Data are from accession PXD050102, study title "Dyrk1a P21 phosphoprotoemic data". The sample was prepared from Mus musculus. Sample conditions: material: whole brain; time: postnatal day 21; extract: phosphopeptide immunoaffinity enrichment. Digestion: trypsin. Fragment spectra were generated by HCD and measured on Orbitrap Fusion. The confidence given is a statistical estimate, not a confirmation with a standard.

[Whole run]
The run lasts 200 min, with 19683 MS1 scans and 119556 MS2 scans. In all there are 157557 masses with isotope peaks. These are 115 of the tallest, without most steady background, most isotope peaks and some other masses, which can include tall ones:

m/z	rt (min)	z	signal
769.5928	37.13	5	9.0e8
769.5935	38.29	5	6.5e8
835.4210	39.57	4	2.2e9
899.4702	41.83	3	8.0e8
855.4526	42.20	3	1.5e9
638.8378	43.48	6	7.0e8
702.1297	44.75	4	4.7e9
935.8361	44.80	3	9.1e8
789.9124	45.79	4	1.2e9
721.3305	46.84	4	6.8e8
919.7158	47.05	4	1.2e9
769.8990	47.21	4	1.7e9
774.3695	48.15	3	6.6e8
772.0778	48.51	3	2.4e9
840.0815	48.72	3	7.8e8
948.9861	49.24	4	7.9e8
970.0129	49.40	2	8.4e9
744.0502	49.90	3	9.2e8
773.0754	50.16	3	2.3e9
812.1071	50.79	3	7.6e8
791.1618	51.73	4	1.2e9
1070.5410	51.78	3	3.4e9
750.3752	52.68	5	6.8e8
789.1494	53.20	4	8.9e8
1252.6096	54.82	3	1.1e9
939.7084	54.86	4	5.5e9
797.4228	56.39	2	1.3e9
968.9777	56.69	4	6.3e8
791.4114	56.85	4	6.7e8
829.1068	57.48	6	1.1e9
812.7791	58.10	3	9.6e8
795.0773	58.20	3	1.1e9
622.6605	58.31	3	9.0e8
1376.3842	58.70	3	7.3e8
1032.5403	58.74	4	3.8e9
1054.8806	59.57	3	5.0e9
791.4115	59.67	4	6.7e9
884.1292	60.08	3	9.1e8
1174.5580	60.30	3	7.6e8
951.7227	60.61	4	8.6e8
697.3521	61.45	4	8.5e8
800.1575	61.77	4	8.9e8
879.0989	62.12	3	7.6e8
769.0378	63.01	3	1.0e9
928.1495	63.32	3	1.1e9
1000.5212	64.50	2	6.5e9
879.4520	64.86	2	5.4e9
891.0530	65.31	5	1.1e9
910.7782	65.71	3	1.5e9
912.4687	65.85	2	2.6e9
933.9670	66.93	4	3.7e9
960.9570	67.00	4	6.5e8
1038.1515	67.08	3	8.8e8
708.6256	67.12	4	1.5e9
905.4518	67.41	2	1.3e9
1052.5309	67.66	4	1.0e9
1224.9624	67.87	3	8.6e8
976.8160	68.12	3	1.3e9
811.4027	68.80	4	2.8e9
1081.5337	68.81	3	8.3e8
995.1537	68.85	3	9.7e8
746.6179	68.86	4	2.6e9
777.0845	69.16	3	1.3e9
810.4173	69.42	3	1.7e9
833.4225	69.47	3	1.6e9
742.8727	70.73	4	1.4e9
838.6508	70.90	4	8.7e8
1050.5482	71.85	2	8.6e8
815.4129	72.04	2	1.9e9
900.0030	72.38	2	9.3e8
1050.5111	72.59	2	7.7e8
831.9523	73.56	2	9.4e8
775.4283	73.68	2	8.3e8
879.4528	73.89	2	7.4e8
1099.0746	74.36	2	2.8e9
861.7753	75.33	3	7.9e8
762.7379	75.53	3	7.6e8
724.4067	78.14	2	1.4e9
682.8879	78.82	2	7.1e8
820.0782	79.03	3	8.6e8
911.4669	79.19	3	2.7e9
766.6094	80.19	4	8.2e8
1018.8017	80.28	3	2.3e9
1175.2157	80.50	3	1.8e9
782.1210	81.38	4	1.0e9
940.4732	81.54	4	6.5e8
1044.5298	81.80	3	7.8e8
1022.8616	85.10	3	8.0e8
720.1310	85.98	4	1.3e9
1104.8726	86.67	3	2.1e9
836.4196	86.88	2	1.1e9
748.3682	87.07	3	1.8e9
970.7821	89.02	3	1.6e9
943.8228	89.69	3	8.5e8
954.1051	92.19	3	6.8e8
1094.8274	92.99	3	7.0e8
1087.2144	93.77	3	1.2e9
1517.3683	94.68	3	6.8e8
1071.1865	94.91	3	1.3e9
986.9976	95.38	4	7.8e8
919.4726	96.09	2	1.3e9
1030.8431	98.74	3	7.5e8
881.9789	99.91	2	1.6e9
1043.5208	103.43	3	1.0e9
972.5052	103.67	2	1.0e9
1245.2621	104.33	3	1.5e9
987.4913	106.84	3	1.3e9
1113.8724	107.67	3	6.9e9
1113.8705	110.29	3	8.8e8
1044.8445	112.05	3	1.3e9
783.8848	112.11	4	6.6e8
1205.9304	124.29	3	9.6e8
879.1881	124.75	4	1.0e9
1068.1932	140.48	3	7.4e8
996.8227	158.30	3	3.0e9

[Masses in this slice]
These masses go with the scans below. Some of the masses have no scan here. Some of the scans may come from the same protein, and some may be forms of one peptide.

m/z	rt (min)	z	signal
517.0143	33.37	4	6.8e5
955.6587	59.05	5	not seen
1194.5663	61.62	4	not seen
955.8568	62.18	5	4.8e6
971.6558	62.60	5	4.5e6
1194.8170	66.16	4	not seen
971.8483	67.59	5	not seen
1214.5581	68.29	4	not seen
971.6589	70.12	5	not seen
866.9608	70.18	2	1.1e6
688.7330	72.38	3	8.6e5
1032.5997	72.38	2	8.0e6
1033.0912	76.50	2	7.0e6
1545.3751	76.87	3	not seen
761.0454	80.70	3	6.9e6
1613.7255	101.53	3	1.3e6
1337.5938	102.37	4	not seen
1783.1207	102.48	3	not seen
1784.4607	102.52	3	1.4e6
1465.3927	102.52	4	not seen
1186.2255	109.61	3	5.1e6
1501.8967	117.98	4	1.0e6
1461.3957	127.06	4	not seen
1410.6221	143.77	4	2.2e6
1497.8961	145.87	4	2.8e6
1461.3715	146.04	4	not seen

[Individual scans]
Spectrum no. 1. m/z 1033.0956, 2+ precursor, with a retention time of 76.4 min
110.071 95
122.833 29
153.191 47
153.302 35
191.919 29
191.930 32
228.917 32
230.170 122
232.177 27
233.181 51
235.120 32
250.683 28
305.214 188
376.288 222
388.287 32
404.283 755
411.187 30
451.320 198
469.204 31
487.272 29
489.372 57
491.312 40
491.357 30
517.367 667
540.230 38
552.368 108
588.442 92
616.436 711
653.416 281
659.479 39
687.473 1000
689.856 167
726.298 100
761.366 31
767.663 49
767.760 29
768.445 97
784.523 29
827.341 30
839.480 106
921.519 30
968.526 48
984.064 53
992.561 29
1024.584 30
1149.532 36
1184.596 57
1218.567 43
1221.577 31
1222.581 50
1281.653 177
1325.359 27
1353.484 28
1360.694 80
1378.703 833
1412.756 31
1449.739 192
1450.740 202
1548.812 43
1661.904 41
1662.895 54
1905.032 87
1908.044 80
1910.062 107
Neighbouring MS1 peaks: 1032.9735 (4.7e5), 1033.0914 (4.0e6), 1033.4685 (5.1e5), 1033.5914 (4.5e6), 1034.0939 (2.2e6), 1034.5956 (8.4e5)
Best candidate: [TMTpro]-VLVAPPSEEAN[Deamidated]TTK[TMTpro]
Estimated confidence: secure
Not ruled out: -
Source protein: Excitatory amino acid transporter 2 (Slc1a2, P43006)
Marked peaks: [(451.320, "y1"), (552.368, "y2"), (653.416, "y3"), (768.445, "y4"), (839.480, "y5"), (968.526, "y6"), (1184.596, "y8"), (1281.653, "y9"), (1378.703, "y10"), (689.856, "y10 2+"), (1449.739, "y11"), (1548.812, "y12"), (1661.904, "y13"), (404.283, "b1"), (517.367, "b2"), (616.436, "b3"), (687.473, "b4"), (784.523, "b5"), (1412.756, "b11"), (1360.694, "y10-H2O"), (376.288, "a1"), (489.372, "a2"), (588.442, "a3"), (659.479, "a4"), (1024.584, "p-NH3 2+"), (411.187, "int. PPSE"), (540.230, "int. PPSEE"), (305.214, "tag ion"), (1450.740, "y11 iso1"), (1662.895, "y13 iso1")]

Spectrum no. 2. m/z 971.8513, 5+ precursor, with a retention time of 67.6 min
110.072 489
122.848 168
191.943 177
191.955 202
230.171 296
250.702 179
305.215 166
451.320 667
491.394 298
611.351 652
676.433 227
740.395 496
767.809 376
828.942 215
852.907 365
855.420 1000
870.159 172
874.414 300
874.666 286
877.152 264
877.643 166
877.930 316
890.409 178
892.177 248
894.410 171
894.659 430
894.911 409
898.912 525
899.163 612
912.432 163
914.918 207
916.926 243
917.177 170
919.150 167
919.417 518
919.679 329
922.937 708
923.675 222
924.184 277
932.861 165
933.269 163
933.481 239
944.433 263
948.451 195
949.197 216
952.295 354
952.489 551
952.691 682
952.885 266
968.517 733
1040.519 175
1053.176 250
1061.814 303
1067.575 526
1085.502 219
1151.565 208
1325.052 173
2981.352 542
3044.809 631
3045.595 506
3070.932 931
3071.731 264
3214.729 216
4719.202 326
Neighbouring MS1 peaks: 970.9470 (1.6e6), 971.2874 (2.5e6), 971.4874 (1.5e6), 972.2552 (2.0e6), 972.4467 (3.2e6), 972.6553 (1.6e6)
Best candidate: [TMTpro]-T[Phospho]QS[Phospho]IYDDK[TMTpro]NHRESNSNQC[Carbamidomethyl]VYAAHNSVVIDEC[Carbamidomethyl]K[TMTpro] picked at isotope +1
Estimated confidence: outside chance
Not ruled out: [TMTpro]-T[Phospho]QSIY[Phospho]DDK[TMTpro]NHRESNSNQC[Carbamidomethyl]VYAAHNSVVIDEC[Carbamidomethyl]K[TMTpro] picked at isotope +1 (outside chance); [TMTpro]-T[Phospho]QSIYDDK[TMTpro]NHRES[Phospho]NSNQC[Carbamidomethyl]VYAAHNSVVIDEC[Carbamidomethyl]K[TMTpro] picked at isotope +1 (outside chance); [TMTpro]-T[Phospho]QSIYDDK[TMTpro]NHRESNS[Phospho]NQC[Carbamidomethyl]VYAAHNSVVIDEC[Carbamidomethyl]K[TMTpro] picked at isotope +1 (outside chance)
The fragments leave the site open.
Source protein: Excitatory amino acid transporter 2 (Slc1a2, P43006), if the peptide is right
Marked peaks (top candidate): [(451.320, "y1"), (611.351, "y2"), (740.395, "y3"), (855.420, "y4"), (1067.575, "y6"), (110.072, "imm. H"), (305.215, "tag ion")]

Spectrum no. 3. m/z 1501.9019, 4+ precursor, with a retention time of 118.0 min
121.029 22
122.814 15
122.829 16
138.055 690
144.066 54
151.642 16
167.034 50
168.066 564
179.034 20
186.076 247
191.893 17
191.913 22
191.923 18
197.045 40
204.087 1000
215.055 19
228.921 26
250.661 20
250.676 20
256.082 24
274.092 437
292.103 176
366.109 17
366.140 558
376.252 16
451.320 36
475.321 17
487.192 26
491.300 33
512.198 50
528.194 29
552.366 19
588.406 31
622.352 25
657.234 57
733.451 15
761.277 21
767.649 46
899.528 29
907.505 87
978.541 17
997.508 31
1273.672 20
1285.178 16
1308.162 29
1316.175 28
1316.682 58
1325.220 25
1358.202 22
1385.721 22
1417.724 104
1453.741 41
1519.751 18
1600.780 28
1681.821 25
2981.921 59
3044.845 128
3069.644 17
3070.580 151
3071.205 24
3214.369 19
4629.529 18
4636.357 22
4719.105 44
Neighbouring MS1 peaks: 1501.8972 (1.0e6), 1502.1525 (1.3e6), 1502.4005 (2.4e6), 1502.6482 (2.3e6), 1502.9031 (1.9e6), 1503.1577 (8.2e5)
Best candidate: [TMTpro]-AVISM[Oxidation]LN[Glycan:HexNAc6Hex7Fuc1NeuAc3]ETMNEAPEETK[TMTpro] picked at isotope +1
Estimated confidence: probable
Not ruled out: -
Source protein: Excitatory amino acid transporter 2 (Slc1a2, P43006)
Marked peaks: [(451.320, "y1"), (552.366, "y2"), (907.505, "y5"), (978.541, "y6"), (376.252, "b1"), (475.321, "b2"), (588.406, "b3"), (138.055, "ox HexNAc fragment"), (144.066, "ox HexNAc fragment"), (168.066, "ox HexNAc-2H2O"), (186.076, "ox HexNAc-H2O"), (204.087, "ox HexNAc"), (274.092, "ox NeuAc-H2O"), (292.103, "ox NeuAc"), (366.140, "ox HexHexNAc"), (512.198, "ox HexHexNAcFuc"), (528.194, "ox Hex2HexNAc"), (657.234, "ox HexHexNAcNeuAc"), (1316.175, "Y0 2+"), (1417.724, "Y1 2+"), (1316.682, "Y0 2+ iso1")]

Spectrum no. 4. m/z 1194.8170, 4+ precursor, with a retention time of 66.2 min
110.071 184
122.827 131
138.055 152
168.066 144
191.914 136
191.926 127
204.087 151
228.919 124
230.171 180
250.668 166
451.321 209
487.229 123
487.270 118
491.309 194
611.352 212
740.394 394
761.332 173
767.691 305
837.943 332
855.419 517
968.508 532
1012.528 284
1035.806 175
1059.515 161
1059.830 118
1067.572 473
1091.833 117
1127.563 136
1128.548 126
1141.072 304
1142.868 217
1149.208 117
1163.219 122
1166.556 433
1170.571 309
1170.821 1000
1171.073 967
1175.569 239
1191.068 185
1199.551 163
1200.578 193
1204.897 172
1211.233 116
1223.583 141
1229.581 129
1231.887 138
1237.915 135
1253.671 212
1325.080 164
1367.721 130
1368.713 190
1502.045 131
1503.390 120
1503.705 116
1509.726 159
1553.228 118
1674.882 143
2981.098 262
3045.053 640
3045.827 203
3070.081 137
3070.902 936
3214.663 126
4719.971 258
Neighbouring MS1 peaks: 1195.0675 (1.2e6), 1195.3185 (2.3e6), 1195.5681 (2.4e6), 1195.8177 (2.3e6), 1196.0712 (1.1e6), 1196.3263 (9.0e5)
Best candidate: [TMTpro]-TQSIYDDK[TMTpro]N[Deamidated]HRES[Phospho]NSNQC[Carbamidomethyl]VYAAHNSVVIDEC[Carbamidomethyl]K[TMTpro] picked at isotope +1
Estimated confidence: probable
Not ruled out: -
Source protein: Excitatory amino acid transporter 2 (Slc1a2, P43006)
Marked peaks: [(451.321, "y1"), (611.352, "y2"), (740.394, "y3"), (855.419, "y4"), (968.508, "y5"), (1067.572, "y6"), (1253.671, "y8"), (1367.721, "y9"), (1012.528, "b6"), (1127.563, "b7"), (1674.882, "b9"), (837.943, "b9 2+"), (1191.068, "y18-NH3 2+"), (110.071, "imm. H"), (1368.713, "y9 iso1")]

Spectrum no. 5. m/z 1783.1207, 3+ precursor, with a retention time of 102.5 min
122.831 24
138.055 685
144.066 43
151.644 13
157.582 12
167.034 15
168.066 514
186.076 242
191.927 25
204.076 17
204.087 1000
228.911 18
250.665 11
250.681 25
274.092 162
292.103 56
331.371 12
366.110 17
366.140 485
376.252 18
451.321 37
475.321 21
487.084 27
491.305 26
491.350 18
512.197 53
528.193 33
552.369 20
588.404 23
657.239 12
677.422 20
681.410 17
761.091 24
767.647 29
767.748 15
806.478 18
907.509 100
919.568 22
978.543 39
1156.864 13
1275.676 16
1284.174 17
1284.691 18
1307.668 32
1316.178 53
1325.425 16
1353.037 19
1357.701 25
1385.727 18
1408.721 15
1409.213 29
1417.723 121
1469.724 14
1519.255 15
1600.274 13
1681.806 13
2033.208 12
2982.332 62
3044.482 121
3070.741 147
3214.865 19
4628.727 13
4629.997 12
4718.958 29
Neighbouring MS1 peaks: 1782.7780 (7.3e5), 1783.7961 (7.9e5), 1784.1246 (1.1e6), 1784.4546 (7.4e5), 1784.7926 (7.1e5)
Best candidate: [TMTpro]-AVISMLN[Glycan:HexNAc5Hex6Fuc1NeuAc2]ETM[Oxidation]NEAPEETK[TMTpro]
Estimated confidence: probable
Not ruled out: -
Source protein: Excitatory amino acid transporter 2 (Slc1a2, P43006)
Marked peaks: [(451.321, "y1"), (552.369, "y2"), (681.410, "y3"), (907.509, "y5"), (978.543, "y6"), (1469.724, "y10"), (376.252, "b1"), (475.321, "b2"), (588.404, "b3"), (806.478, "b5"), (919.568, "b6"), (138.055, "ox HexNAc fragment"), (144.066, "ox HexNAc fragment"), (168.066, "ox HexNAc-2H2O"), (186.076, "ox HexNAc-H2O"), (204.087, "ox HexNAc"), (274.092, "ox NeuAc-H2O"), (292.103, "ox NeuAc"), (366.140, "ox HexHexNAc"), (512.197, "ox HexHexNAcFuc"), (528.193, "ox Hex2HexNAc"), (657.239, "ox HexHexNAcNeuAc"), (1316.178, "Y0 2+"), (1417.723, "Y1 2+"), (1519.255, "Y2 2+"), (1600.274, "Y3 2+")]

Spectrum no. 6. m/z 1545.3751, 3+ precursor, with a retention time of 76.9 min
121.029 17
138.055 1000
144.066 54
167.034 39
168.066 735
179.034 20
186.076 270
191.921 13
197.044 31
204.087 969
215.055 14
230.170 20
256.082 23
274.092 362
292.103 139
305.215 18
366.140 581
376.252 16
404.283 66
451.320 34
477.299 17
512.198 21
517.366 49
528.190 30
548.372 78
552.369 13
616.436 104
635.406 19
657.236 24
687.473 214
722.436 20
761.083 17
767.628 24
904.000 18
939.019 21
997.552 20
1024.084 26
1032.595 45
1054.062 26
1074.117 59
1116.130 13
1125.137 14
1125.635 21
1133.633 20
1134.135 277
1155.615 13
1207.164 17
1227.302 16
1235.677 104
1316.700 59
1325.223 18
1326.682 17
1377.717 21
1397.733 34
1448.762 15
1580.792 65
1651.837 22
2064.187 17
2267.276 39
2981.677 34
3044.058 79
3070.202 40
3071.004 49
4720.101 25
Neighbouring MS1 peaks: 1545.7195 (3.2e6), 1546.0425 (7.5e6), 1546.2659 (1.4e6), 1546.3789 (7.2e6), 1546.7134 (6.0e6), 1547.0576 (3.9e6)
Best candidate: [TMTpro]-VLVAPPSEEANTTK[TMTpro] plus an N-glycan near 2570 Da; its composition is open
Estimated confidence: probable
Not ruled out: -
Source protein: Excitatory amino acid transporter 2 (Slc1a2, P43006)
Marked peaks: [(451.320, "y1"), (552.369, "y2"), (1377.717, "y10"), (1448.762, "y11"), (404.283, "b1"), (517.366, "b2"), (616.436, "b3"), (687.473, "b4"), (635.406, "y3-H2O"), (138.055, "ox HexNAc fragment"), (144.066, "ox HexNAc fragment"), (168.066, "ox HexNAc-2H2O"), (186.076, "ox HexNAc-H2O"), (204.087, "ox HexNAc"), (274.092, "ox NeuAc-H2O"), (292.103, "ox NeuAc"), (366.140, "ox HexHexNAc"), (528.190, "ox Hex2HexNAc"), (657.236, "ox HexHexNAcNeuAc"), (1032.595, "Y0 2+"), (1134.135, "Y1 2+"), (1235.677, "Y2 2+"), (1316.700, "Y3 2+"), (1397.733, "Y4 2+"), (2064.187, "Y0"), (2267.276, "Y1"), (305.215, "tag ion")]

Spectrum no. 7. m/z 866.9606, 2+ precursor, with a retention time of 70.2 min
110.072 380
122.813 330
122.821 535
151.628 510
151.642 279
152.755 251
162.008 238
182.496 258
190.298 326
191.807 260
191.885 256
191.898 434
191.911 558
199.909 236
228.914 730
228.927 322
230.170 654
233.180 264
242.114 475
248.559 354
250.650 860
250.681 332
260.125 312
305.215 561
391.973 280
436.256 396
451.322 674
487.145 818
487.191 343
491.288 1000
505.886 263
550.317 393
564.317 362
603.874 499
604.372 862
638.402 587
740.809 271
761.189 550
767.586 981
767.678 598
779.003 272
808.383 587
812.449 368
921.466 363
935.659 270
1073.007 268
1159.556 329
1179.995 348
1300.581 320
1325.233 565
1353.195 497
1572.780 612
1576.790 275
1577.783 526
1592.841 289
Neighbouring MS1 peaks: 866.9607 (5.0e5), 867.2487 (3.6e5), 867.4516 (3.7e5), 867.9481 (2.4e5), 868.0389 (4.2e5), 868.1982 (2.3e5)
Best candidate: [TMTpro]-MQEDIEMTK[TMTpro]
Estimated confidence: favoured
Not ruled out: -
Source protein: Excitatory amino acid transporter 2 (Slc1a2, P43006), if the peptide is right
Marked peaks: [(451.322, "y1"), (812.449, "y4"), (436.256, "b1"), (564.317, "b2"), (808.383, "b4"), (921.466, "b5"), (305.215, "tag ion")]

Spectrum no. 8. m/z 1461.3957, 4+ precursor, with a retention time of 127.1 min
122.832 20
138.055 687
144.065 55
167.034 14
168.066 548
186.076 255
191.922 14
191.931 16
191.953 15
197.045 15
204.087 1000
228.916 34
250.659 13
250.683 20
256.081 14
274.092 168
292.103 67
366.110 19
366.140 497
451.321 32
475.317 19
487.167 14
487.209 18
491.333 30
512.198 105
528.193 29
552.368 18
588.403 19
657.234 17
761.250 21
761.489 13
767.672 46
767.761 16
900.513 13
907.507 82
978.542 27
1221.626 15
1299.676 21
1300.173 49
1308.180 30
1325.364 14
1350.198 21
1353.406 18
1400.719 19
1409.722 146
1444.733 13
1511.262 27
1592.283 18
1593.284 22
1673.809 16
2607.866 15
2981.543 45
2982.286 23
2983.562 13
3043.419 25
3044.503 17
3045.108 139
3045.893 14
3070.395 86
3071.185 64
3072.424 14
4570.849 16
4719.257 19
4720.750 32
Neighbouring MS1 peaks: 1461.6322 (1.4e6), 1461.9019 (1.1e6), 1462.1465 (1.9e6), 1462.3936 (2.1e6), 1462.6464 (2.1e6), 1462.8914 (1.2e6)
Best candidate: [TMTpro]-AVISMLNETMNEAPEETK[TMTpro], glycosylated (about 3227 Da of glycan, composition uncertain)
Estimated confidence: probable
Not ruled out: -
Source protein: Excitatory amino acid transporter 2 (Slc1a2, P43006)
Marked peaks: [(451.321, "y1"), (552.368, "y2"), (907.507, "y5"), (978.542, "y6"), (1221.626, "y8"), (475.317, "b2"), (588.403, "b3"), (138.055, "ox HexNAc fragment"), (144.065, "ox HexNAc fragment"), (168.066, "ox HexNAc-2H2O"), (186.076, "ox HexNAc-H2O"), (204.087, "ox HexNAc"), (274.092, "ox NeuAc-H2O"), (292.103, "ox NeuAc"), (366.140, "ox HexHexNAc"), (512.198, "ox HexHexNAcFuc"), (528.193, "ox Hex2HexNAc"), (657.234, "ox HexHexNAcNeuAc"), (1308.180, "Y0 2+"), (1409.722, "Y1 2+"), (1511.262, "Y2 2+"), (1592.283, "Y3 2+")]

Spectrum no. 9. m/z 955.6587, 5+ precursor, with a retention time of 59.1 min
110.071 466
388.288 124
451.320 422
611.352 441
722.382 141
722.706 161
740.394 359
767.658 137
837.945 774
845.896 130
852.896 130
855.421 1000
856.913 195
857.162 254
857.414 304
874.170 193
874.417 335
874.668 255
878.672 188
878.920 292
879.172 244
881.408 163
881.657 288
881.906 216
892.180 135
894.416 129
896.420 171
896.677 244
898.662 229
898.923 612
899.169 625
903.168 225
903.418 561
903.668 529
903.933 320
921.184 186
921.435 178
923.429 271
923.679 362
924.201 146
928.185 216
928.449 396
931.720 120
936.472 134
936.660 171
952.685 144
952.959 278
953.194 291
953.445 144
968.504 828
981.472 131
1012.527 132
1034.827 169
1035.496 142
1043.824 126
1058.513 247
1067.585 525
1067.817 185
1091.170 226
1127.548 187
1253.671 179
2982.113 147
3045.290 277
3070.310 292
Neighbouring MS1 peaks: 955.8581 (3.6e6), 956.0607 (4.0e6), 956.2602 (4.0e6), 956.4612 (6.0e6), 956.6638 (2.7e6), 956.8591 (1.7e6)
Best candidate: [TMTpro]-TQSIYDDK[TMTpro]NHRES[Phospho]NSNQC[Carbamidomethyl]VYAAHNSVVIDEC[Carbamidomethyl]K[TMTpro]
Estimated confidence: uncertain
Not ruled out: [TMTpro]-TQSIYDDK[TMTpro]NHRESNS[Phospho]NQC[Carbamidomethyl]VYAAHNSVVIDEC[Carbamidomethyl]K[TMTpro] (uncertain)
The fragments leave the site open.
Source protein: Excitatory amino acid transporter 2 (Slc1a2, P43006), if the peptide is right
Marked peaks (top candidate): [(451.320, "y1"), (611.352, "y2"), (740.394, "y3"), (855.421, "y4"), (968.504, "y5"), (1253.671, "y8"), (1012.527, "b6"), (1127.548, "b7"), (722.382, "y3-H2O"), (110.071, "imm. H")]

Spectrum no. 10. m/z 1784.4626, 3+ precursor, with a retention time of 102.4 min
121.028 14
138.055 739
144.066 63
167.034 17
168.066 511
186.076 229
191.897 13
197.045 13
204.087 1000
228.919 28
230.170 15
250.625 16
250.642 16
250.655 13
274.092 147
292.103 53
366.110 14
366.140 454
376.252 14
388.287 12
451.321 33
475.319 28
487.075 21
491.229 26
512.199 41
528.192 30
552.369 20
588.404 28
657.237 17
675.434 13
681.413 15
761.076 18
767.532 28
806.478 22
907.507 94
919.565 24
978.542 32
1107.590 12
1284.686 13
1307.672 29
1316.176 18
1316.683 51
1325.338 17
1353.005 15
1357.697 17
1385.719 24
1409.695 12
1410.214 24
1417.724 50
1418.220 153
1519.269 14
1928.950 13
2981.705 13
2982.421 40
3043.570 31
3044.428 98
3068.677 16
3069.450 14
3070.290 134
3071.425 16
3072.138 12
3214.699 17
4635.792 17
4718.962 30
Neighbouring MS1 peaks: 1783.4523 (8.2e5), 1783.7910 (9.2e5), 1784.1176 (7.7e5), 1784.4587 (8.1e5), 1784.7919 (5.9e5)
Best candidate: [TMTpro]-AVISMLNETM[Oxidation]NEAPEETK[TMTpro], glycosylated (about 2718 Da of glycan, composition uncertain), taking the precursor as the M+2 isotope peak
Estimated confidence: probable
Not ruled out: -
Source protein: Excitatory amino acid transporter 2 (Slc1a2, P43006)
Marked peaks: [(451.321, "y1"), (552.369, "y2"), (681.413, "y3"), (907.507, "y5"), (978.542, "y6"), (1107.590, "y7"), (376.252, "b1"), (475.319, "b2"), (588.404, "b3"), (675.434, "b4"), (806.478, "b5"), (919.565, "b6"), (138.055, "ox HexNAc fragment"), (144.066, "ox HexNAc fragment"), (168.066, "ox HexNAc-2H2O"), (186.076, "ox HexNAc-H2O"), (204.087, "ox HexNAc"), (366.140, "ox HexHexNAc"), (528.192, "ox Hex2HexNAc"), (1316.176, "Y0 2+"), (1417.724, "Y1 2+"), (1519.269, "Y2 2+"), (1316.683, "Y0 2+ iso1"), (1418.220, "Y1 2+ iso1")]

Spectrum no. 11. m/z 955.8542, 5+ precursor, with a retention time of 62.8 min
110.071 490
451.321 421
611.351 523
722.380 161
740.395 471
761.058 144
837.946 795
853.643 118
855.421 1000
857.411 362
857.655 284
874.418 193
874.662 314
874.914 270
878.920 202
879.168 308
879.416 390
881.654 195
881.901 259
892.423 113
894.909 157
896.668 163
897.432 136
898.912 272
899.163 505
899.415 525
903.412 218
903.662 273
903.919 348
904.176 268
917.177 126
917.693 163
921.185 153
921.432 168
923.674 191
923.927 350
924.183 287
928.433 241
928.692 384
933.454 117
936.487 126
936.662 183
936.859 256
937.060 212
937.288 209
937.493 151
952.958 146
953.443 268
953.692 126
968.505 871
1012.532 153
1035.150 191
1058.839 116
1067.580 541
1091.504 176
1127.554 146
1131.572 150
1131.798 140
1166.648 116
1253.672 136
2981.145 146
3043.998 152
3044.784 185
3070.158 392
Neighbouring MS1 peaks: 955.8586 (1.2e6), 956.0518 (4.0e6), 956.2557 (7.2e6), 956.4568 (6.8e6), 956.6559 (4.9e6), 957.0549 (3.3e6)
Best candidate: [TMTpro]-TQSIYDDK[TMTpro]N[Deamidated]HRES[Phospho]NSNQC[Carbamidomethyl]VYAAHNSVVIDEC[Carbamidomethyl]K[TMTpro]
Estimated confidence: favoured
Not ruled out: -
Source protein: Excitatory amino acid transporter 2 (Slc1a2, P43006), if the peptide is right
Marked peaks: [(451.321, "y1"), (611.351, "y2"), (740.395, "y3"), (855.421, "y4"), (968.505, "y5"), (1067.580, "y6"), (1166.648, "y7"), (1253.672, "y8"), (1012.532, "b6"), (1127.554, "b7"), (837.946, "b9 2+"), (722.380, "y3-H2O"), (110.071, "imm. H")]

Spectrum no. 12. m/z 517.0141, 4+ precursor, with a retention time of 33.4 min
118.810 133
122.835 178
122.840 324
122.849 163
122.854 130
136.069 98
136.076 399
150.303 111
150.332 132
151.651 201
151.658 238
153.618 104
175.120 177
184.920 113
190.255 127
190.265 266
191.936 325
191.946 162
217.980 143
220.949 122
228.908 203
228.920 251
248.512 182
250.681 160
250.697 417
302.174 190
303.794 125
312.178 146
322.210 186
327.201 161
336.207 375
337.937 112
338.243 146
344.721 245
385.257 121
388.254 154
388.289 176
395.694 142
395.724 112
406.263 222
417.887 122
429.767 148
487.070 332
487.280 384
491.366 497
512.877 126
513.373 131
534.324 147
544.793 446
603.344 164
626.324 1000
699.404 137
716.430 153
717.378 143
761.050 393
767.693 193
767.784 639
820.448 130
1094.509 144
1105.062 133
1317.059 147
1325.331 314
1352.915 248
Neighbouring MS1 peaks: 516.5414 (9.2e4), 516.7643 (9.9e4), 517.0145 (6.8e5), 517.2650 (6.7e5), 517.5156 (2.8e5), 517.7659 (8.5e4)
Best candidate: [TMTpro]-TQS[Phospho]IYDDK[TMTpro]NHR
Estimated confidence: secure
Not ruled out: -
Source protein: Excitatory amino acid transporter 2 (Slc1a2, P43006)
Marked peaks: [(175.120, "y1"), (312.178, "y2"), (429.767, "y4 2+"), (487.280, "y5 2+"), (544.793, "y6 2+"), (626.324, "y7 2+"), (417.887, "y7 3+"), (406.263, "b1"), (534.324, "b2"), (717.378, "y9-H3PO4 2+"), (603.344, "b3-H3PO4"), (716.430, "b4-H3PO4"), (136.076, "imm. Y")]

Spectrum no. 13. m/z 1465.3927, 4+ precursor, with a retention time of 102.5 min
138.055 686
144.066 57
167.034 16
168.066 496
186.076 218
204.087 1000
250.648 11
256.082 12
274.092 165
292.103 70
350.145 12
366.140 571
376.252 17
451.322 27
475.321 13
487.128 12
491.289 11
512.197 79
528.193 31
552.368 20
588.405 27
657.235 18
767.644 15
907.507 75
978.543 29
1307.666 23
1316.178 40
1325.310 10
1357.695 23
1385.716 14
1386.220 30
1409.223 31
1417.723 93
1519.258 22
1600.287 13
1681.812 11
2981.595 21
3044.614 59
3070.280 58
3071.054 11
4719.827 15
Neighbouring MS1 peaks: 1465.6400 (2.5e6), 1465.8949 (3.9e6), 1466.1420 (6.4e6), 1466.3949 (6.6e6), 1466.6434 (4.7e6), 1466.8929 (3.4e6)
Best candidate: [TMTpro]-AVISMLNETM[Oxidation]NEAPEETK[TMTpro] plus an N-glycan near 3227 Da; its composition is open
Estimated confidence: probable
Not ruled out: -
Source protein: Excitatory amino acid transporter 2 (Slc1a2, P43006)
Marked peaks: [(451.322, "y1"), (552.368, "y2"), (907.507, "y5"), (978.543, "y6"), (376.252, "b1"), (475.321, "b2"), (588.405, "b3"), (138.055, "ox HexNAc fragment"), (144.066, "ox HexNAc fragment"), (168.066, "ox HexNAc-2H2O"), (186.076, "ox HexNAc-H2O"), (204.087, "ox HexNAc"), (274.092, "ox NeuAc-H2O"), (292.103, "ox NeuAc"), (366.140, "ox HexHexNAc"), (512.197, "ox HexHexNAcFuc"), (528.193, "ox Hex2HexNAc"), (657.235, "ox HexHexNAcNeuAc"), (1316.178, "Y0 2+"), (1417.723, "Y1 2+"), (1519.258, "Y2 2+"), (1600.287, "Y3 2+")]

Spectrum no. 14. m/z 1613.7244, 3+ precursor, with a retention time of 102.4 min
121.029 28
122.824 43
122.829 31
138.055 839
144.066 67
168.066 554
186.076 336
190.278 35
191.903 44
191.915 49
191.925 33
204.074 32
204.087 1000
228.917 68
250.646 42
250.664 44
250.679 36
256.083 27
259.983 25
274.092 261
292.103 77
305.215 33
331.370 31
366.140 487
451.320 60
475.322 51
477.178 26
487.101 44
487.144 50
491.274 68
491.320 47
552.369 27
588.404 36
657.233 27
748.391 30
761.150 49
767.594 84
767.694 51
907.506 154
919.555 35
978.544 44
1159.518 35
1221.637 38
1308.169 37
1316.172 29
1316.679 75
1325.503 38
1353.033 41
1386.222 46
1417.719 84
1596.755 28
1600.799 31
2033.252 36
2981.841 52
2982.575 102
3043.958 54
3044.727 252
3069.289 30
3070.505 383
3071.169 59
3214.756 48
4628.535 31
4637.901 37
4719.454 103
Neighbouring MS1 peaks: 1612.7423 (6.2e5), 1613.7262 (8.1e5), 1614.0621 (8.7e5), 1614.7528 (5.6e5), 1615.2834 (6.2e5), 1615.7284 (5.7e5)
Best candidate: [TMTpro]-AVISMLNETM[Oxidation]NEAPEETK[TMTpro] with an N-glycan of about 2206 Da, composition not settled, taking the precursor as the M+2 isotope peak
Estimated confidence: probable
Not ruled out: -
Source protein: Excitatory amino acid transporter 2 (Slc1a2, P43006)
Marked peaks: [(451.320, "y1"), (552.369, "y2"), (907.506, "y5"), (978.544, "y6"), (1221.637, "y8"), (475.322, "b2"), (588.404, "b3"), (919.555, "b6"), (138.055, "ox HexNAc fragment"), (144.066, "ox HexNAc fragment"), (168.066, "ox HexNAc-2H2O"), (186.076, "ox HexNAc-H2O"), (204.087, "ox HexNAc"), (274.092, "ox NeuAc-H2O"), (292.103, "ox NeuAc"), (366.140, "ox HexHexNAc"), (657.233, "ox HexHexNAcNeuAc"), (1316.172, "Y0 2+"), (1417.719, "Y1 2+"), (305.215, "tag ion"), (1316.679, "Y0 2+ iso1")]

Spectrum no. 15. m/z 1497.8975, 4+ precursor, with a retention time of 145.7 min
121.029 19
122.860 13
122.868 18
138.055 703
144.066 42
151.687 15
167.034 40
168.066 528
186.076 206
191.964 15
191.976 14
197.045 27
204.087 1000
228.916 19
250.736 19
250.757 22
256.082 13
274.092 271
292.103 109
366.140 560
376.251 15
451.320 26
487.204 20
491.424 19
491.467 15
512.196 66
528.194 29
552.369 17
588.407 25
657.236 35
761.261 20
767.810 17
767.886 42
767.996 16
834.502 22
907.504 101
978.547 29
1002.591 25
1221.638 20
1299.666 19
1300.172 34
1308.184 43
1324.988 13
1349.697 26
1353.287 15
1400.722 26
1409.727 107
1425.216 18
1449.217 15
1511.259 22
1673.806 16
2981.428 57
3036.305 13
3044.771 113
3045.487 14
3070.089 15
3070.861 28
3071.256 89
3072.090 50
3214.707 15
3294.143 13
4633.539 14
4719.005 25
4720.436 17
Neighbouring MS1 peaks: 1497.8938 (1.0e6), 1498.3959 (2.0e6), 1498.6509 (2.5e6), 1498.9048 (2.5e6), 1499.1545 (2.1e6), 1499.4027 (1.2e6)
Best candidate: [TMTpro]-AVISMLN[Glycan:HexNAc6Hex7Fuc1NeuAc3]ETMNEAPEETK[TMTpro] picked at isotope +1
Estimated confidence: probable
Not ruled out: -
Source protein: Excitatory amino acid transporter 2 (Slc1a2, P43006)
Marked peaks: [(451.320, "y1"), (552.369, "y2"), (907.504, "y5"), (978.547, "y6"), (1221.638, "y8"), (376.251, "b1"), (588.407, "b3"), (138.055, "ox HexNAc fragment"), (144.066, "ox HexNAc fragment"), (168.066, "ox HexNAc-2H2O"), (186.076, "ox HexNAc-H2O"), (204.087, "ox HexNAc"), (274.092, "ox NeuAc-H2O"), (292.103, "ox NeuAc"), (366.140, "ox HexHexNAc"), (512.196, "ox HexHexNAcFuc"), (528.194, "ox Hex2HexNAc"), (657.236, "ox HexHexNAcNeuAc"), (1308.184, "Y0 2+"), (1409.727, "Y1 2+"), (1511.259, "Y2 2+")]

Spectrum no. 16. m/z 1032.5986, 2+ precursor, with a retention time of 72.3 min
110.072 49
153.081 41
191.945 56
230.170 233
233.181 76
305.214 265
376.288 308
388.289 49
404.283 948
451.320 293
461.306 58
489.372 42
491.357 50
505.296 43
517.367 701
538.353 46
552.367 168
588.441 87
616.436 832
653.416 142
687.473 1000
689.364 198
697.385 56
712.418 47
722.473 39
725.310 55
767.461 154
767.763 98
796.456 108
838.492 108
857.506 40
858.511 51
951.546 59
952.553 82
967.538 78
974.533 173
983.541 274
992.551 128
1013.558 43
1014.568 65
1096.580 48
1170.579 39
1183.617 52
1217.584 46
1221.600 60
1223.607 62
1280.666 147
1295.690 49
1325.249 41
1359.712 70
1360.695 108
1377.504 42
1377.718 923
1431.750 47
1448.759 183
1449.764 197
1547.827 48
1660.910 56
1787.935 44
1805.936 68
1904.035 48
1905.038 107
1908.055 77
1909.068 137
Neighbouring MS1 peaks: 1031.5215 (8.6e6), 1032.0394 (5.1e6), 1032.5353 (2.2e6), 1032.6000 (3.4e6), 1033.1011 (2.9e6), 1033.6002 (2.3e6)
Compared with scan 1, this peptide measures about 0.99 Da lighter. Recurring here: scan 1's b1, b2, b3, b4, y1, y2 and y3. Shifted by that mass: scan 1's y4 to 767.461, y5 to 838.492, y6 to 967.538, y8 to 1183.617, y9 to 1280.666.
Best candidate: [TMTpro]-VLVAPPSEEANTTK[TMTpro]
Estimated confidence: secure
Not ruled out: -
Source protein: Excitatory amino acid transporter 2 (Slc1a2, P43006)
Marked peaks: [(451.320, "y1"), (552.367, "y2"), (653.416, "y3"), (767.461, "y4"), (838.492, "y5"), (967.538, "y6"), (1096.580, "y7"), (1183.617, "y8"), (1280.666, "y9"), (1377.718, "y10"), (689.364, "y10 2+"), (1448.759, "y11"), (1547.827, "y12"), (1660.910, "y13"), (404.283, "b1"), (517.367, "b2"), (616.436, "b3"), (687.473, "b4"), (1359.712, "y10-H2O"), (1360.695, "y10-NH3"), (376.288, "a1"), (489.372, "a2"), (588.441, "a3"), (305.214, "tag ion"), (1449.764, "y11 iso1")]

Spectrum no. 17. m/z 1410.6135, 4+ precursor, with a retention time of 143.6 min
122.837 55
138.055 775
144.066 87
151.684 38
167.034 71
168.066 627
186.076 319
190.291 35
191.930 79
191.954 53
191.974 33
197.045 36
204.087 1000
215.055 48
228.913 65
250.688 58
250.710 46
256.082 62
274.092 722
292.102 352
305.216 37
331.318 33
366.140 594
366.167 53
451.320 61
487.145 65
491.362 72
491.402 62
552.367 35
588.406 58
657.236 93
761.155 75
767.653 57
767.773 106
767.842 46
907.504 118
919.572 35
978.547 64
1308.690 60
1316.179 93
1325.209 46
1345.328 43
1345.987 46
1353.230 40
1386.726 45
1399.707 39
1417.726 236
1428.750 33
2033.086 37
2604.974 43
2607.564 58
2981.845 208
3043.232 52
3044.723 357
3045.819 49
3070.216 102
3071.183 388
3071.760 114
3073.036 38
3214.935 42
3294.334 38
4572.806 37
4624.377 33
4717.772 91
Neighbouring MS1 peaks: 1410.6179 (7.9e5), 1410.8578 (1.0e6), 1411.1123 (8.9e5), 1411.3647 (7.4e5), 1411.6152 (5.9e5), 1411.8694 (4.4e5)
Best candidate: [TMTpro]-AVISMLNETM[Oxidation]NEAPEETK[TMTpro] carrying about 3008 Da of N-glycan of unsettled composition
Estimated confidence: probable
Not ruled out: -
Source protein: Excitatory amino acid transporter 2 (Slc1a2, P43006)
Marked peaks: [(451.320, "y1"), (552.367, "y2"), (907.504, "y5"), (978.547, "y6"), (588.406, "b3"), (919.572, "b6"), (138.055, "ox HexNAc fragment"), (144.066, "ox HexNAc fragment"), (168.066, "ox HexNAc-2H2O"), (186.076, "ox HexNAc-H2O"), (204.087, "ox HexNAc"), (274.092, "ox NeuAc-H2O"), (292.102, "ox NeuAc"), (366.140, "ox HexHexNAc"), (657.236, "ox HexHexNAcNeuAc"), (1316.179, "Y0 2+"), (1417.726, "Y1 2+"), (305.216, "tag ion")]

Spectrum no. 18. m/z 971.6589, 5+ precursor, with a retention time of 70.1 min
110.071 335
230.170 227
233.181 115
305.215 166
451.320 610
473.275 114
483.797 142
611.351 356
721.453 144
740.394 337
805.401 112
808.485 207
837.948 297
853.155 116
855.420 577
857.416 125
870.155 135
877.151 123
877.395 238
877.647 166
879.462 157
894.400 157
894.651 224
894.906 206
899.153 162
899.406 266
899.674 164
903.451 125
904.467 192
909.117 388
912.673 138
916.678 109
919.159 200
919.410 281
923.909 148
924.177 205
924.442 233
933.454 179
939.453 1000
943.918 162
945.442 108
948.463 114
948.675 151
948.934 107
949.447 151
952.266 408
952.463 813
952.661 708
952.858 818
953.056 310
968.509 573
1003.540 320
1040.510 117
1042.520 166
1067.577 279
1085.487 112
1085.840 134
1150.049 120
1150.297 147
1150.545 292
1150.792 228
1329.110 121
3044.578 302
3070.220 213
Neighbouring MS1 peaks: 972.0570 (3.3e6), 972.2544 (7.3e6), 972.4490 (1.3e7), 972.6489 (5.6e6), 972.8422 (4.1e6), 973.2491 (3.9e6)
Best candidate: [TMTpro]-T[Phospho]QSIYDDK[TMTpro]NHRESNSNQC[Carbamidomethyl]VY[Phospho]AAHNSVVIDEC[Carbamidomethyl]K[TMTpro]
Estimated confidence: outside chance
Not ruled out: [TMTpro]-T[Phospho]QSIYDDK[TMTpro]NHRESNSNQC[Carbamidomethyl]VYAAHNS[Phospho]VVIDEC[Carbamidomethyl]K[TMTpro] (outside chance); [TMTpro]-TQS[Phospho]IYDDK[TMTpro]NHRESNSNQC[Carbamidomethyl]VYAAHNS[Phospho]VVIDEC[Carbamidomethyl]K[TMTpro] (outside chance); [TMTpro]-TQS[Phospho]IYDDK[TMTpro]NHRESNSNQC[Carbamidomethyl]VY[Phospho]AAHNSVVIDEC[Carbamidomethyl]K[TMTpro] (outside chance)
The fragments leave the site open.
Source protein: Excitatory amino acid transporter 2 (Slc1a2, P43006), if the peptide is right
Marked peaks (top candidate): [(451.320, "y1"), (611.351, "y2"), (740.394, "y3"), (855.420, "y4"), (968.509, "y5"), (1067.577, "y6"), (945.442, "y13 2+"), (110.071, "imm. H"), (305.215, "tag ion")]

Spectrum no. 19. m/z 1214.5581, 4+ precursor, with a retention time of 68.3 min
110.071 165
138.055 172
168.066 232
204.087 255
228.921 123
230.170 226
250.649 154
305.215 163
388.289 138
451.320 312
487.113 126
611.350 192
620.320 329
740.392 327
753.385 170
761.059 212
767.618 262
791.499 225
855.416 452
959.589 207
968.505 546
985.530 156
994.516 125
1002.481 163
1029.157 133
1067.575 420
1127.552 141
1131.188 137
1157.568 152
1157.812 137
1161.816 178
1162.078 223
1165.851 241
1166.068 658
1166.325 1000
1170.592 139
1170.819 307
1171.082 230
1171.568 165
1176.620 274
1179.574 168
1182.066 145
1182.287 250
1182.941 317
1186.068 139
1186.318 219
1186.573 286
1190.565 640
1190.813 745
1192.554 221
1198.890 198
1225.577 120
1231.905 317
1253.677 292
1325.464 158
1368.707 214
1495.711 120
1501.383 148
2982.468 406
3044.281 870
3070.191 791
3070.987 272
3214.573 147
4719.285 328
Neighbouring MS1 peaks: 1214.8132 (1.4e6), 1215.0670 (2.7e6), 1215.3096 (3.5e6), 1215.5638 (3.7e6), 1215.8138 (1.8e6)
Best candidate: [TMTpro]-TQSIYDDK[TMTpro]NHRES[Phospho]NS[Phospho]NQC[Carbamidomethyl]VYAAHN[Deamidated]SVVIDEC[Carbamidomethyl]K[TMTpro]
Estimated confidence: favoured
Not ruled out: [TMTpro]-T[Phospho]QSIYDDK[TMTpro]NHRESNS[Phospho]NQC[Carbamidomethyl]VYAAHNSVVIDEC[Carbamidomethyl]K[TMTpro] picked at isotope +1 (outside chance); [TMTpro]-T[Phospho]QSIYDDK[TMTpro]NHRES[Phospho]NSNQC[Carbamidomethyl]VYAAHNSVVIDEC[Carbamidomethyl]K[TMTpro] picked at isotope +1 (outside chance)
Source protein: Excitatory amino acid transporter 2 (Slc1a2, P43006), if the peptide is right
Marked peaks (top candidate): [(451.320, "y1"), (611.350, "y2"), (740.392, "y3"), (855.416, "y4"), (968.505, "y5"), (1067.575, "y6"), (1253.677, "y8"), (1368.707, "y9"), (753.385, "y10 2+"), (1127.552, "b7"), (994.516, "b6-H2O"), (110.071, "imm. H"), (305.215, "tag ion")]

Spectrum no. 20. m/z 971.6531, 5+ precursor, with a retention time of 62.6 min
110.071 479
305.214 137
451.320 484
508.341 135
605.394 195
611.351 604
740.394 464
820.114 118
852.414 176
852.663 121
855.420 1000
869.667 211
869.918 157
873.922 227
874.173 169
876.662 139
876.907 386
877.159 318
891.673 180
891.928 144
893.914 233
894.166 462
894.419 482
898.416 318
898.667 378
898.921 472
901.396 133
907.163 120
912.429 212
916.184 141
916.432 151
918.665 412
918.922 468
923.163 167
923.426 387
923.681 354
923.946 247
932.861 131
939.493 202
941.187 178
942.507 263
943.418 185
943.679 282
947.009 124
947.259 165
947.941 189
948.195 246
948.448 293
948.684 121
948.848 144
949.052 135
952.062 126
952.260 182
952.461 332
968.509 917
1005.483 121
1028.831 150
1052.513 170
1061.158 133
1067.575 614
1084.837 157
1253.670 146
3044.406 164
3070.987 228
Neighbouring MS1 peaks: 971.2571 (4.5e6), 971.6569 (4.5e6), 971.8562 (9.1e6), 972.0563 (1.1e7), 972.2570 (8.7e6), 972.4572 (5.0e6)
Best candidate: [TMTpro]-T[Phospho]QS[Phospho]IYDDK[TMTpro]NHRESNSNQC[Carbamidomethyl]VYAAHNSVVIDEC[Carbamidomethyl]K[TMTpro]
Estimated confidence: outside chance
Not ruled out: [TMTpro]-T[Phospho]QSIY[Phospho]DDK[TMTpro]NHRESNSNQC[Carbamidomethyl]VYAAHNSVVIDEC[Carbamidomethyl]K[TMTpro] (outside chance); [TMTpro]-T[Phospho]QSIYDDK[TMTpro]NHRES[Phospho]NSNQC[Carbamidomethyl]VYAAHNSVVIDEC[Carbamidomethyl]K[TMTpro] (outside chance); [TMTpro]-T[Phospho]QSIYDDK[TMTpro]NHRESNS[Phospho]NQC[Carbamidomethyl]VYAAHNSVVIDEC[Carbamidomethyl]K[TMTpro] (outside chance)
The fragments leave the site open.
Source protein: Excitatory amino acid transporter 2 (Slc1a2, P43006), if the peptide is right
Marked peaks (top candidate): [(451.320, "y1"), (611.351, "y2"), (740.394, "y3"), (855.420, "y4"), (968.509, "y5"), (1067.575, "y6"), (1253.670, "y8"), (952.062, "p-H3PO4 5+"), (110.071, "imm. H"), (305.214, "tag ion"), (952.260, "p-H3PO4 5+ iso1"), (952.461, "p-H3PO4 5+ iso2")]

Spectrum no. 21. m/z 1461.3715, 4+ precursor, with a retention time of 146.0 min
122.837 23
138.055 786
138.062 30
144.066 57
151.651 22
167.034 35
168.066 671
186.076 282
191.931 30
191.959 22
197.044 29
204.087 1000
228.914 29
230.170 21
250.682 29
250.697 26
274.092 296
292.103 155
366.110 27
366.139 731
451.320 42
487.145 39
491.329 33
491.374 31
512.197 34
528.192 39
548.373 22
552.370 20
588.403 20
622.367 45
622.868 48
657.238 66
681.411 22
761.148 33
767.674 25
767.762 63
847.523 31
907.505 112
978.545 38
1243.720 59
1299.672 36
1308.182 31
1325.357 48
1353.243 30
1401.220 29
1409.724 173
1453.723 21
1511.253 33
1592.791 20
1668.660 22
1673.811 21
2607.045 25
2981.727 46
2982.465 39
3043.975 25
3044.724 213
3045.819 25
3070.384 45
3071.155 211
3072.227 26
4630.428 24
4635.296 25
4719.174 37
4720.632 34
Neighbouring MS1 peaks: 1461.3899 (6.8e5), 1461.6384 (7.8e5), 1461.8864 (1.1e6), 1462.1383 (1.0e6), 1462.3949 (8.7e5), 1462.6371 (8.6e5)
Best candidate: [TMTpro]-AVISMLNETMNEAPEETK[TMTpro] with an N-glycan of about 3227 Da, composition not settled
Estimated confidence: probable
Not ruled out: -
Source protein: Excitatory amino acid transporter 2 (Slc1a2, P43006)
Marked peaks: [(451.320, "y1"), (552.370, "y2"), (681.411, "y3"), (907.505, "y5"), (978.545, "y6"), (1453.723, "y10"), (588.403, "b3"), (138.055, "ox HexNAc fragment"), (144.066, "ox HexNAc fragment"), (168.066, "ox HexNAc-2H2O"), (186.076, "ox HexNAc-H2O"), (204.087, "ox HexNAc"), (274.092, "ox NeuAc-H2O"), (292.103, "ox NeuAc"), (366.139, "ox HexHexNAc"), (512.197, "ox HexHexNAcFuc"), (528.192, "ox Hex2HexNAc"), (657.238, "ox HexHexNAcNeuAc"), (1308.182, "Y0 2+"), (1409.724, "Y1 2+"), (1511.253, "Y2 2+")]

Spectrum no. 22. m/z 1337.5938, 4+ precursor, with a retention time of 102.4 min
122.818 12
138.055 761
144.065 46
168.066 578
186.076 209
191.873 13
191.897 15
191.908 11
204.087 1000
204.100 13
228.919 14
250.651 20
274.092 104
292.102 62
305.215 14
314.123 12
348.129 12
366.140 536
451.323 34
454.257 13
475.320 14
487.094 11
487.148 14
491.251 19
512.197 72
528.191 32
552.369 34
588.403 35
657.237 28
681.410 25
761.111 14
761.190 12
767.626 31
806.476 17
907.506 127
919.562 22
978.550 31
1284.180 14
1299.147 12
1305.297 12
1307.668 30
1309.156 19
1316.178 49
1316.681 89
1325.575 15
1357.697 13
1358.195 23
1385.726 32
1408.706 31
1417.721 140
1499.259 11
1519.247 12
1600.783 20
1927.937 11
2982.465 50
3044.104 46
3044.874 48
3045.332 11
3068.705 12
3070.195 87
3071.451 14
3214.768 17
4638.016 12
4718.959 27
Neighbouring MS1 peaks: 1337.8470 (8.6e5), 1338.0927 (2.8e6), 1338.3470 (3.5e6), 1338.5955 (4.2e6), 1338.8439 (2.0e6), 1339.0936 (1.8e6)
Best candidate: [TMTpro]-AVISMLNETM[Oxidation]NEAPEETK[TMTpro], glycosylated (about 2716 Da of glycan, composition uncertain)
Estimated confidence: probable
Not ruled out: -
Source protein: Excitatory amino acid transporter 2 (Slc1a2, P43006)
Marked peaks: [(451.323, "y1"), (552.369, "y2"), (681.410, "y3"), (907.506, "y5"), (454.257, "y5 2+"), (978.550, "y6"), (475.320, "b2"), (588.403, "b3"), (806.476, "b5"), (919.562, "b6"), (138.055, "ox HexNAc fragment"), (144.065, "ox HexNAc fragment"), (168.066, "ox HexNAc-2H2O"), (186.076, "ox HexNAc-H2O"), (204.087, "ox HexNAc"), (274.092, "ox NeuAc-H2O"), (292.102, "ox NeuAc"), (366.140, "ox HexHexNAc"), (512.197, "ox HexHexNAcFuc"), (528.191, "ox Hex2HexNAc"), (657.237, "ox HexHexNAcNeuAc"), (1316.178, "Y0 2+"), (1417.721, "Y1 2+"), (1519.247, "Y2 2+"), (305.215, "tag ion"), (1316.681, "Y0 2+ iso1")]

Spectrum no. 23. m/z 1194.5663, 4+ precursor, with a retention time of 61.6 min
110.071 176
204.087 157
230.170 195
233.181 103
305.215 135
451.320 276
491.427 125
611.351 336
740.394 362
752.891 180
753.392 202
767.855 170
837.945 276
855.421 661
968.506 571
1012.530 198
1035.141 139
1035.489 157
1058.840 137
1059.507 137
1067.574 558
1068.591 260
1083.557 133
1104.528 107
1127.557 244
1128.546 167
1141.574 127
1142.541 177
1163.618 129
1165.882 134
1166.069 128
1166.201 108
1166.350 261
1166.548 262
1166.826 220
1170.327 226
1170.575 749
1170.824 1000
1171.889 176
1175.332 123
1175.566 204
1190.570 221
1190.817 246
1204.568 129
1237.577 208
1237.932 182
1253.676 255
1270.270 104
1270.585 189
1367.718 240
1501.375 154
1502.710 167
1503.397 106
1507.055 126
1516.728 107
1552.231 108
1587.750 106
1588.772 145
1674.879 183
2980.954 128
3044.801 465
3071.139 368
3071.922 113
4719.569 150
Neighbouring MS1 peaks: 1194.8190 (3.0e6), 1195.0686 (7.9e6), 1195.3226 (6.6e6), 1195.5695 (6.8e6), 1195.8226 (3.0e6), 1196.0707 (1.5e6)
Best candidate: [TMTpro]-TQSIYDDK[TMTpro]N[Deamidated]HRES[Phospho]NSNQC[Carbamidomethyl]VYAAHNSVVIDEC[Carbamidomethyl]K[TMTpro]
Estimated confidence: probable
Not ruled out: -
Source protein: Excitatory amino acid transporter 2 (Slc1a2, P43006)
Marked peaks: [(451.320, "y1"), (611.351, "y2"), (740.394, "y3"), (855.421, "y4"), (968.506, "y5"), (1067.574, "y6"), (1253.676, "y8"), (1367.718, "y9"), (752.891, "y10 2+"), (1012.530, "b6"), (1127.557, "b7"), (1674.879, "b9"), (837.945, "b9 2+"), (1190.570, "y18-H2O 2+"), (1083.557, "b13-H3PO4 2+"), (110.071, "imm. H"), (305.215, "tag ion"), (753.392, "y10 2+ iso1")]

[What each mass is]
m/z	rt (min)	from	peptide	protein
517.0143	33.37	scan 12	[TMTpro]-TQS[Phospho]IYDDK[TMTpro]NHR	Slc1a2
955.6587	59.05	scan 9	[TMTpro]-TQSIYDDK[TMTpro]NHRES[Phospho]NSNQC[Carbamidomethyl]VYAAHNSVVIDEC[Carbamidomethyl]K[TMTpro] (only a guess)	Slc1a2, if the peptide is right
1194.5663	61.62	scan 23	[TMTpro]-TQSIYDDK[TMTpro]N[Deamidated]HRES[Phospho]NSNQC[Carbamidomethyl]VYAAHNSVVIDEC[Carbamidomethyl]K[TMTpro]	Slc1a2
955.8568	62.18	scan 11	[TMTpro]-TQSIYDDK[TMTpro]N[Deamidated]HRES[Phospho]NSNQC[Carbamidomethyl]VYAAHNSVVIDEC[Carbamidomethyl]K[TMTpro] (uncertain)	Slc1a2, if the peptide is right
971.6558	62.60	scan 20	[TMTpro]-T[Phospho]QS[Phospho]IYDDK[TMTpro]NHRESNSNQC[Carbamidomethyl]VYAAHNSVVIDEC[Carbamidomethyl]K[TMTpro] (only a guess)	Slc1a2, if the peptide is right
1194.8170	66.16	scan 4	[TMTpro]-TQSIYDDK[TMTpro]N[Deamidated]HRES[Phospho]NSNQC[Carbamidomethyl]VYAAHNSVVIDEC[Carbamidomethyl]K[TMTpro] picked at isotope +1	Slc1a2
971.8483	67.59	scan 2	[TMTpro]-T[Phospho]QS[Phospho]IYDDK[TMTpro]NHRESNSNQC[Carbamidomethyl]VYAAHNSVVIDEC[Carbamidomethyl]K[TMTpro] picked at isotope +1 (only a guess)	Slc1a2, if the peptide is right
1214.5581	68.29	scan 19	[TMTpro]-TQSIYDDK[TMTpro]NHRES[Phospho]NS[Phospho]NQC[Carbamidomethyl]VYAAHN[Deamidated]SVVIDEC[Carbamidomethyl]K[TMTpro] (uncertain)	Slc1a2, if the peptide is right
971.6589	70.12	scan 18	[TMTpro]-T[Phospho]QSIYDDK[TMTpro]NHRESNSNQC[Carbamidomethyl]VY[Phospho]AAHNSVVIDEC[Carbamidomethyl]K[TMTpro] (only a guess)	Slc1a2, if the peptide is right
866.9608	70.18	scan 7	[TMTpro]-MQEDIEMTK[TMTpro] (uncertain)	Slc1a2, if the peptide is right
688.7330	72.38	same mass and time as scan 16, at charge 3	[TMTpro]-VLVAPPSEEANTTK[TMTpro]	Slc1a2
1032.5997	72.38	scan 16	[TMTpro]-VLVAPPSEEANTTK[TMTpro]	Slc1a2
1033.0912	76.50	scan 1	[TMTpro]-VLVAPPSEEAN[Deamidated]TTK[TMTpro]	Slc1a2
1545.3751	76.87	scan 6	[TMTpro]-VLVAPPSEEANTTK[TMTpro] plus an N-glycan near 2570 Da; its composition is open	Slc1a2
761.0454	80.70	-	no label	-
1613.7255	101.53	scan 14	[TMTpro]-AVISMLNETM[Oxidation]NEAPEETK[TMTpro], glycosylated (about 2206 Da of glycan, composition uncertain), taking the precursor as the M+2 isotope peak	Slc1a2
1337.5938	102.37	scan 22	[TMTpro]-AVISMLNETM[Oxidation]NEAPEETK[TMTpro] with an N-glycan of about 2716 Da, composition not settled	Slc1a2
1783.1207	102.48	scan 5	[TMTpro]-AVISMLN[Glycan:HexNAc5Hex6Fuc1NeuAc2]ETM[Oxidation]NEAPEETK[TMTpro]	Slc1a2
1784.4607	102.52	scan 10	[TMTpro]-AVISMLNETM[Oxidation]NEAPEETK[TMTpro] plus an N-glycan near 2718 Da; its composition is open, taking the precursor as the M+2 isotope peak	Slc1a2
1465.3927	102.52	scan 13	[TMTpro]-AVISMLNETM[Oxidation]NEAPEETK[TMTpro], glycosylated (about 3227 Da of glycan, composition uncertain)	Slc1a2
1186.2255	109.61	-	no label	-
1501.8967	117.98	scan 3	[TMTpro]-AVISM[Oxidation]LN[Glycan:HexNAc6Hex7Fuc1NeuAc3]ETMNEAPEETK[TMTpro] picked at isotope +1	Slc1a2
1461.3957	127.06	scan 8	[TMTpro]-AVISMLNETMNEAPEETK[TMTpro] carrying about 3227 Da of N-glycan of unsettled composition	Slc1a2
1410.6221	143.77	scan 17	[TMTpro]-AVISMLNETM[Oxidation]NEAPEETK[TMTpro] carrying about 3008 Da of N-glycan of unsettled composition	Slc1a2
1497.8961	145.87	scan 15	[TMTpro]-AVISMLN[Glycan:HexNAc6Hex7Fuc1NeuAc3]ETMNEAPEETK[TMTpro] picked at isotope +1	Slc1a2
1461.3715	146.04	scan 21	[TMTpro]-AVISMLNETMNEAPEETK[TMTpro], glycosylated (about 3227 Da of glycan, composition uncertain)	Slc1a2

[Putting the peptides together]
- Scans 1, 3, 4, 5, 6, 8, 10, 12, 13, 14, 15, 16, 17, 21, 22 and 23: 4 peptides of Excitatory amino acid transporter 2 (Slc1a2, P43006). These scans cover residues 195-226 and 518-549 of its 572 residues. Scans 2, 7, 9, 11, 18, 19 and 20 may belong here too.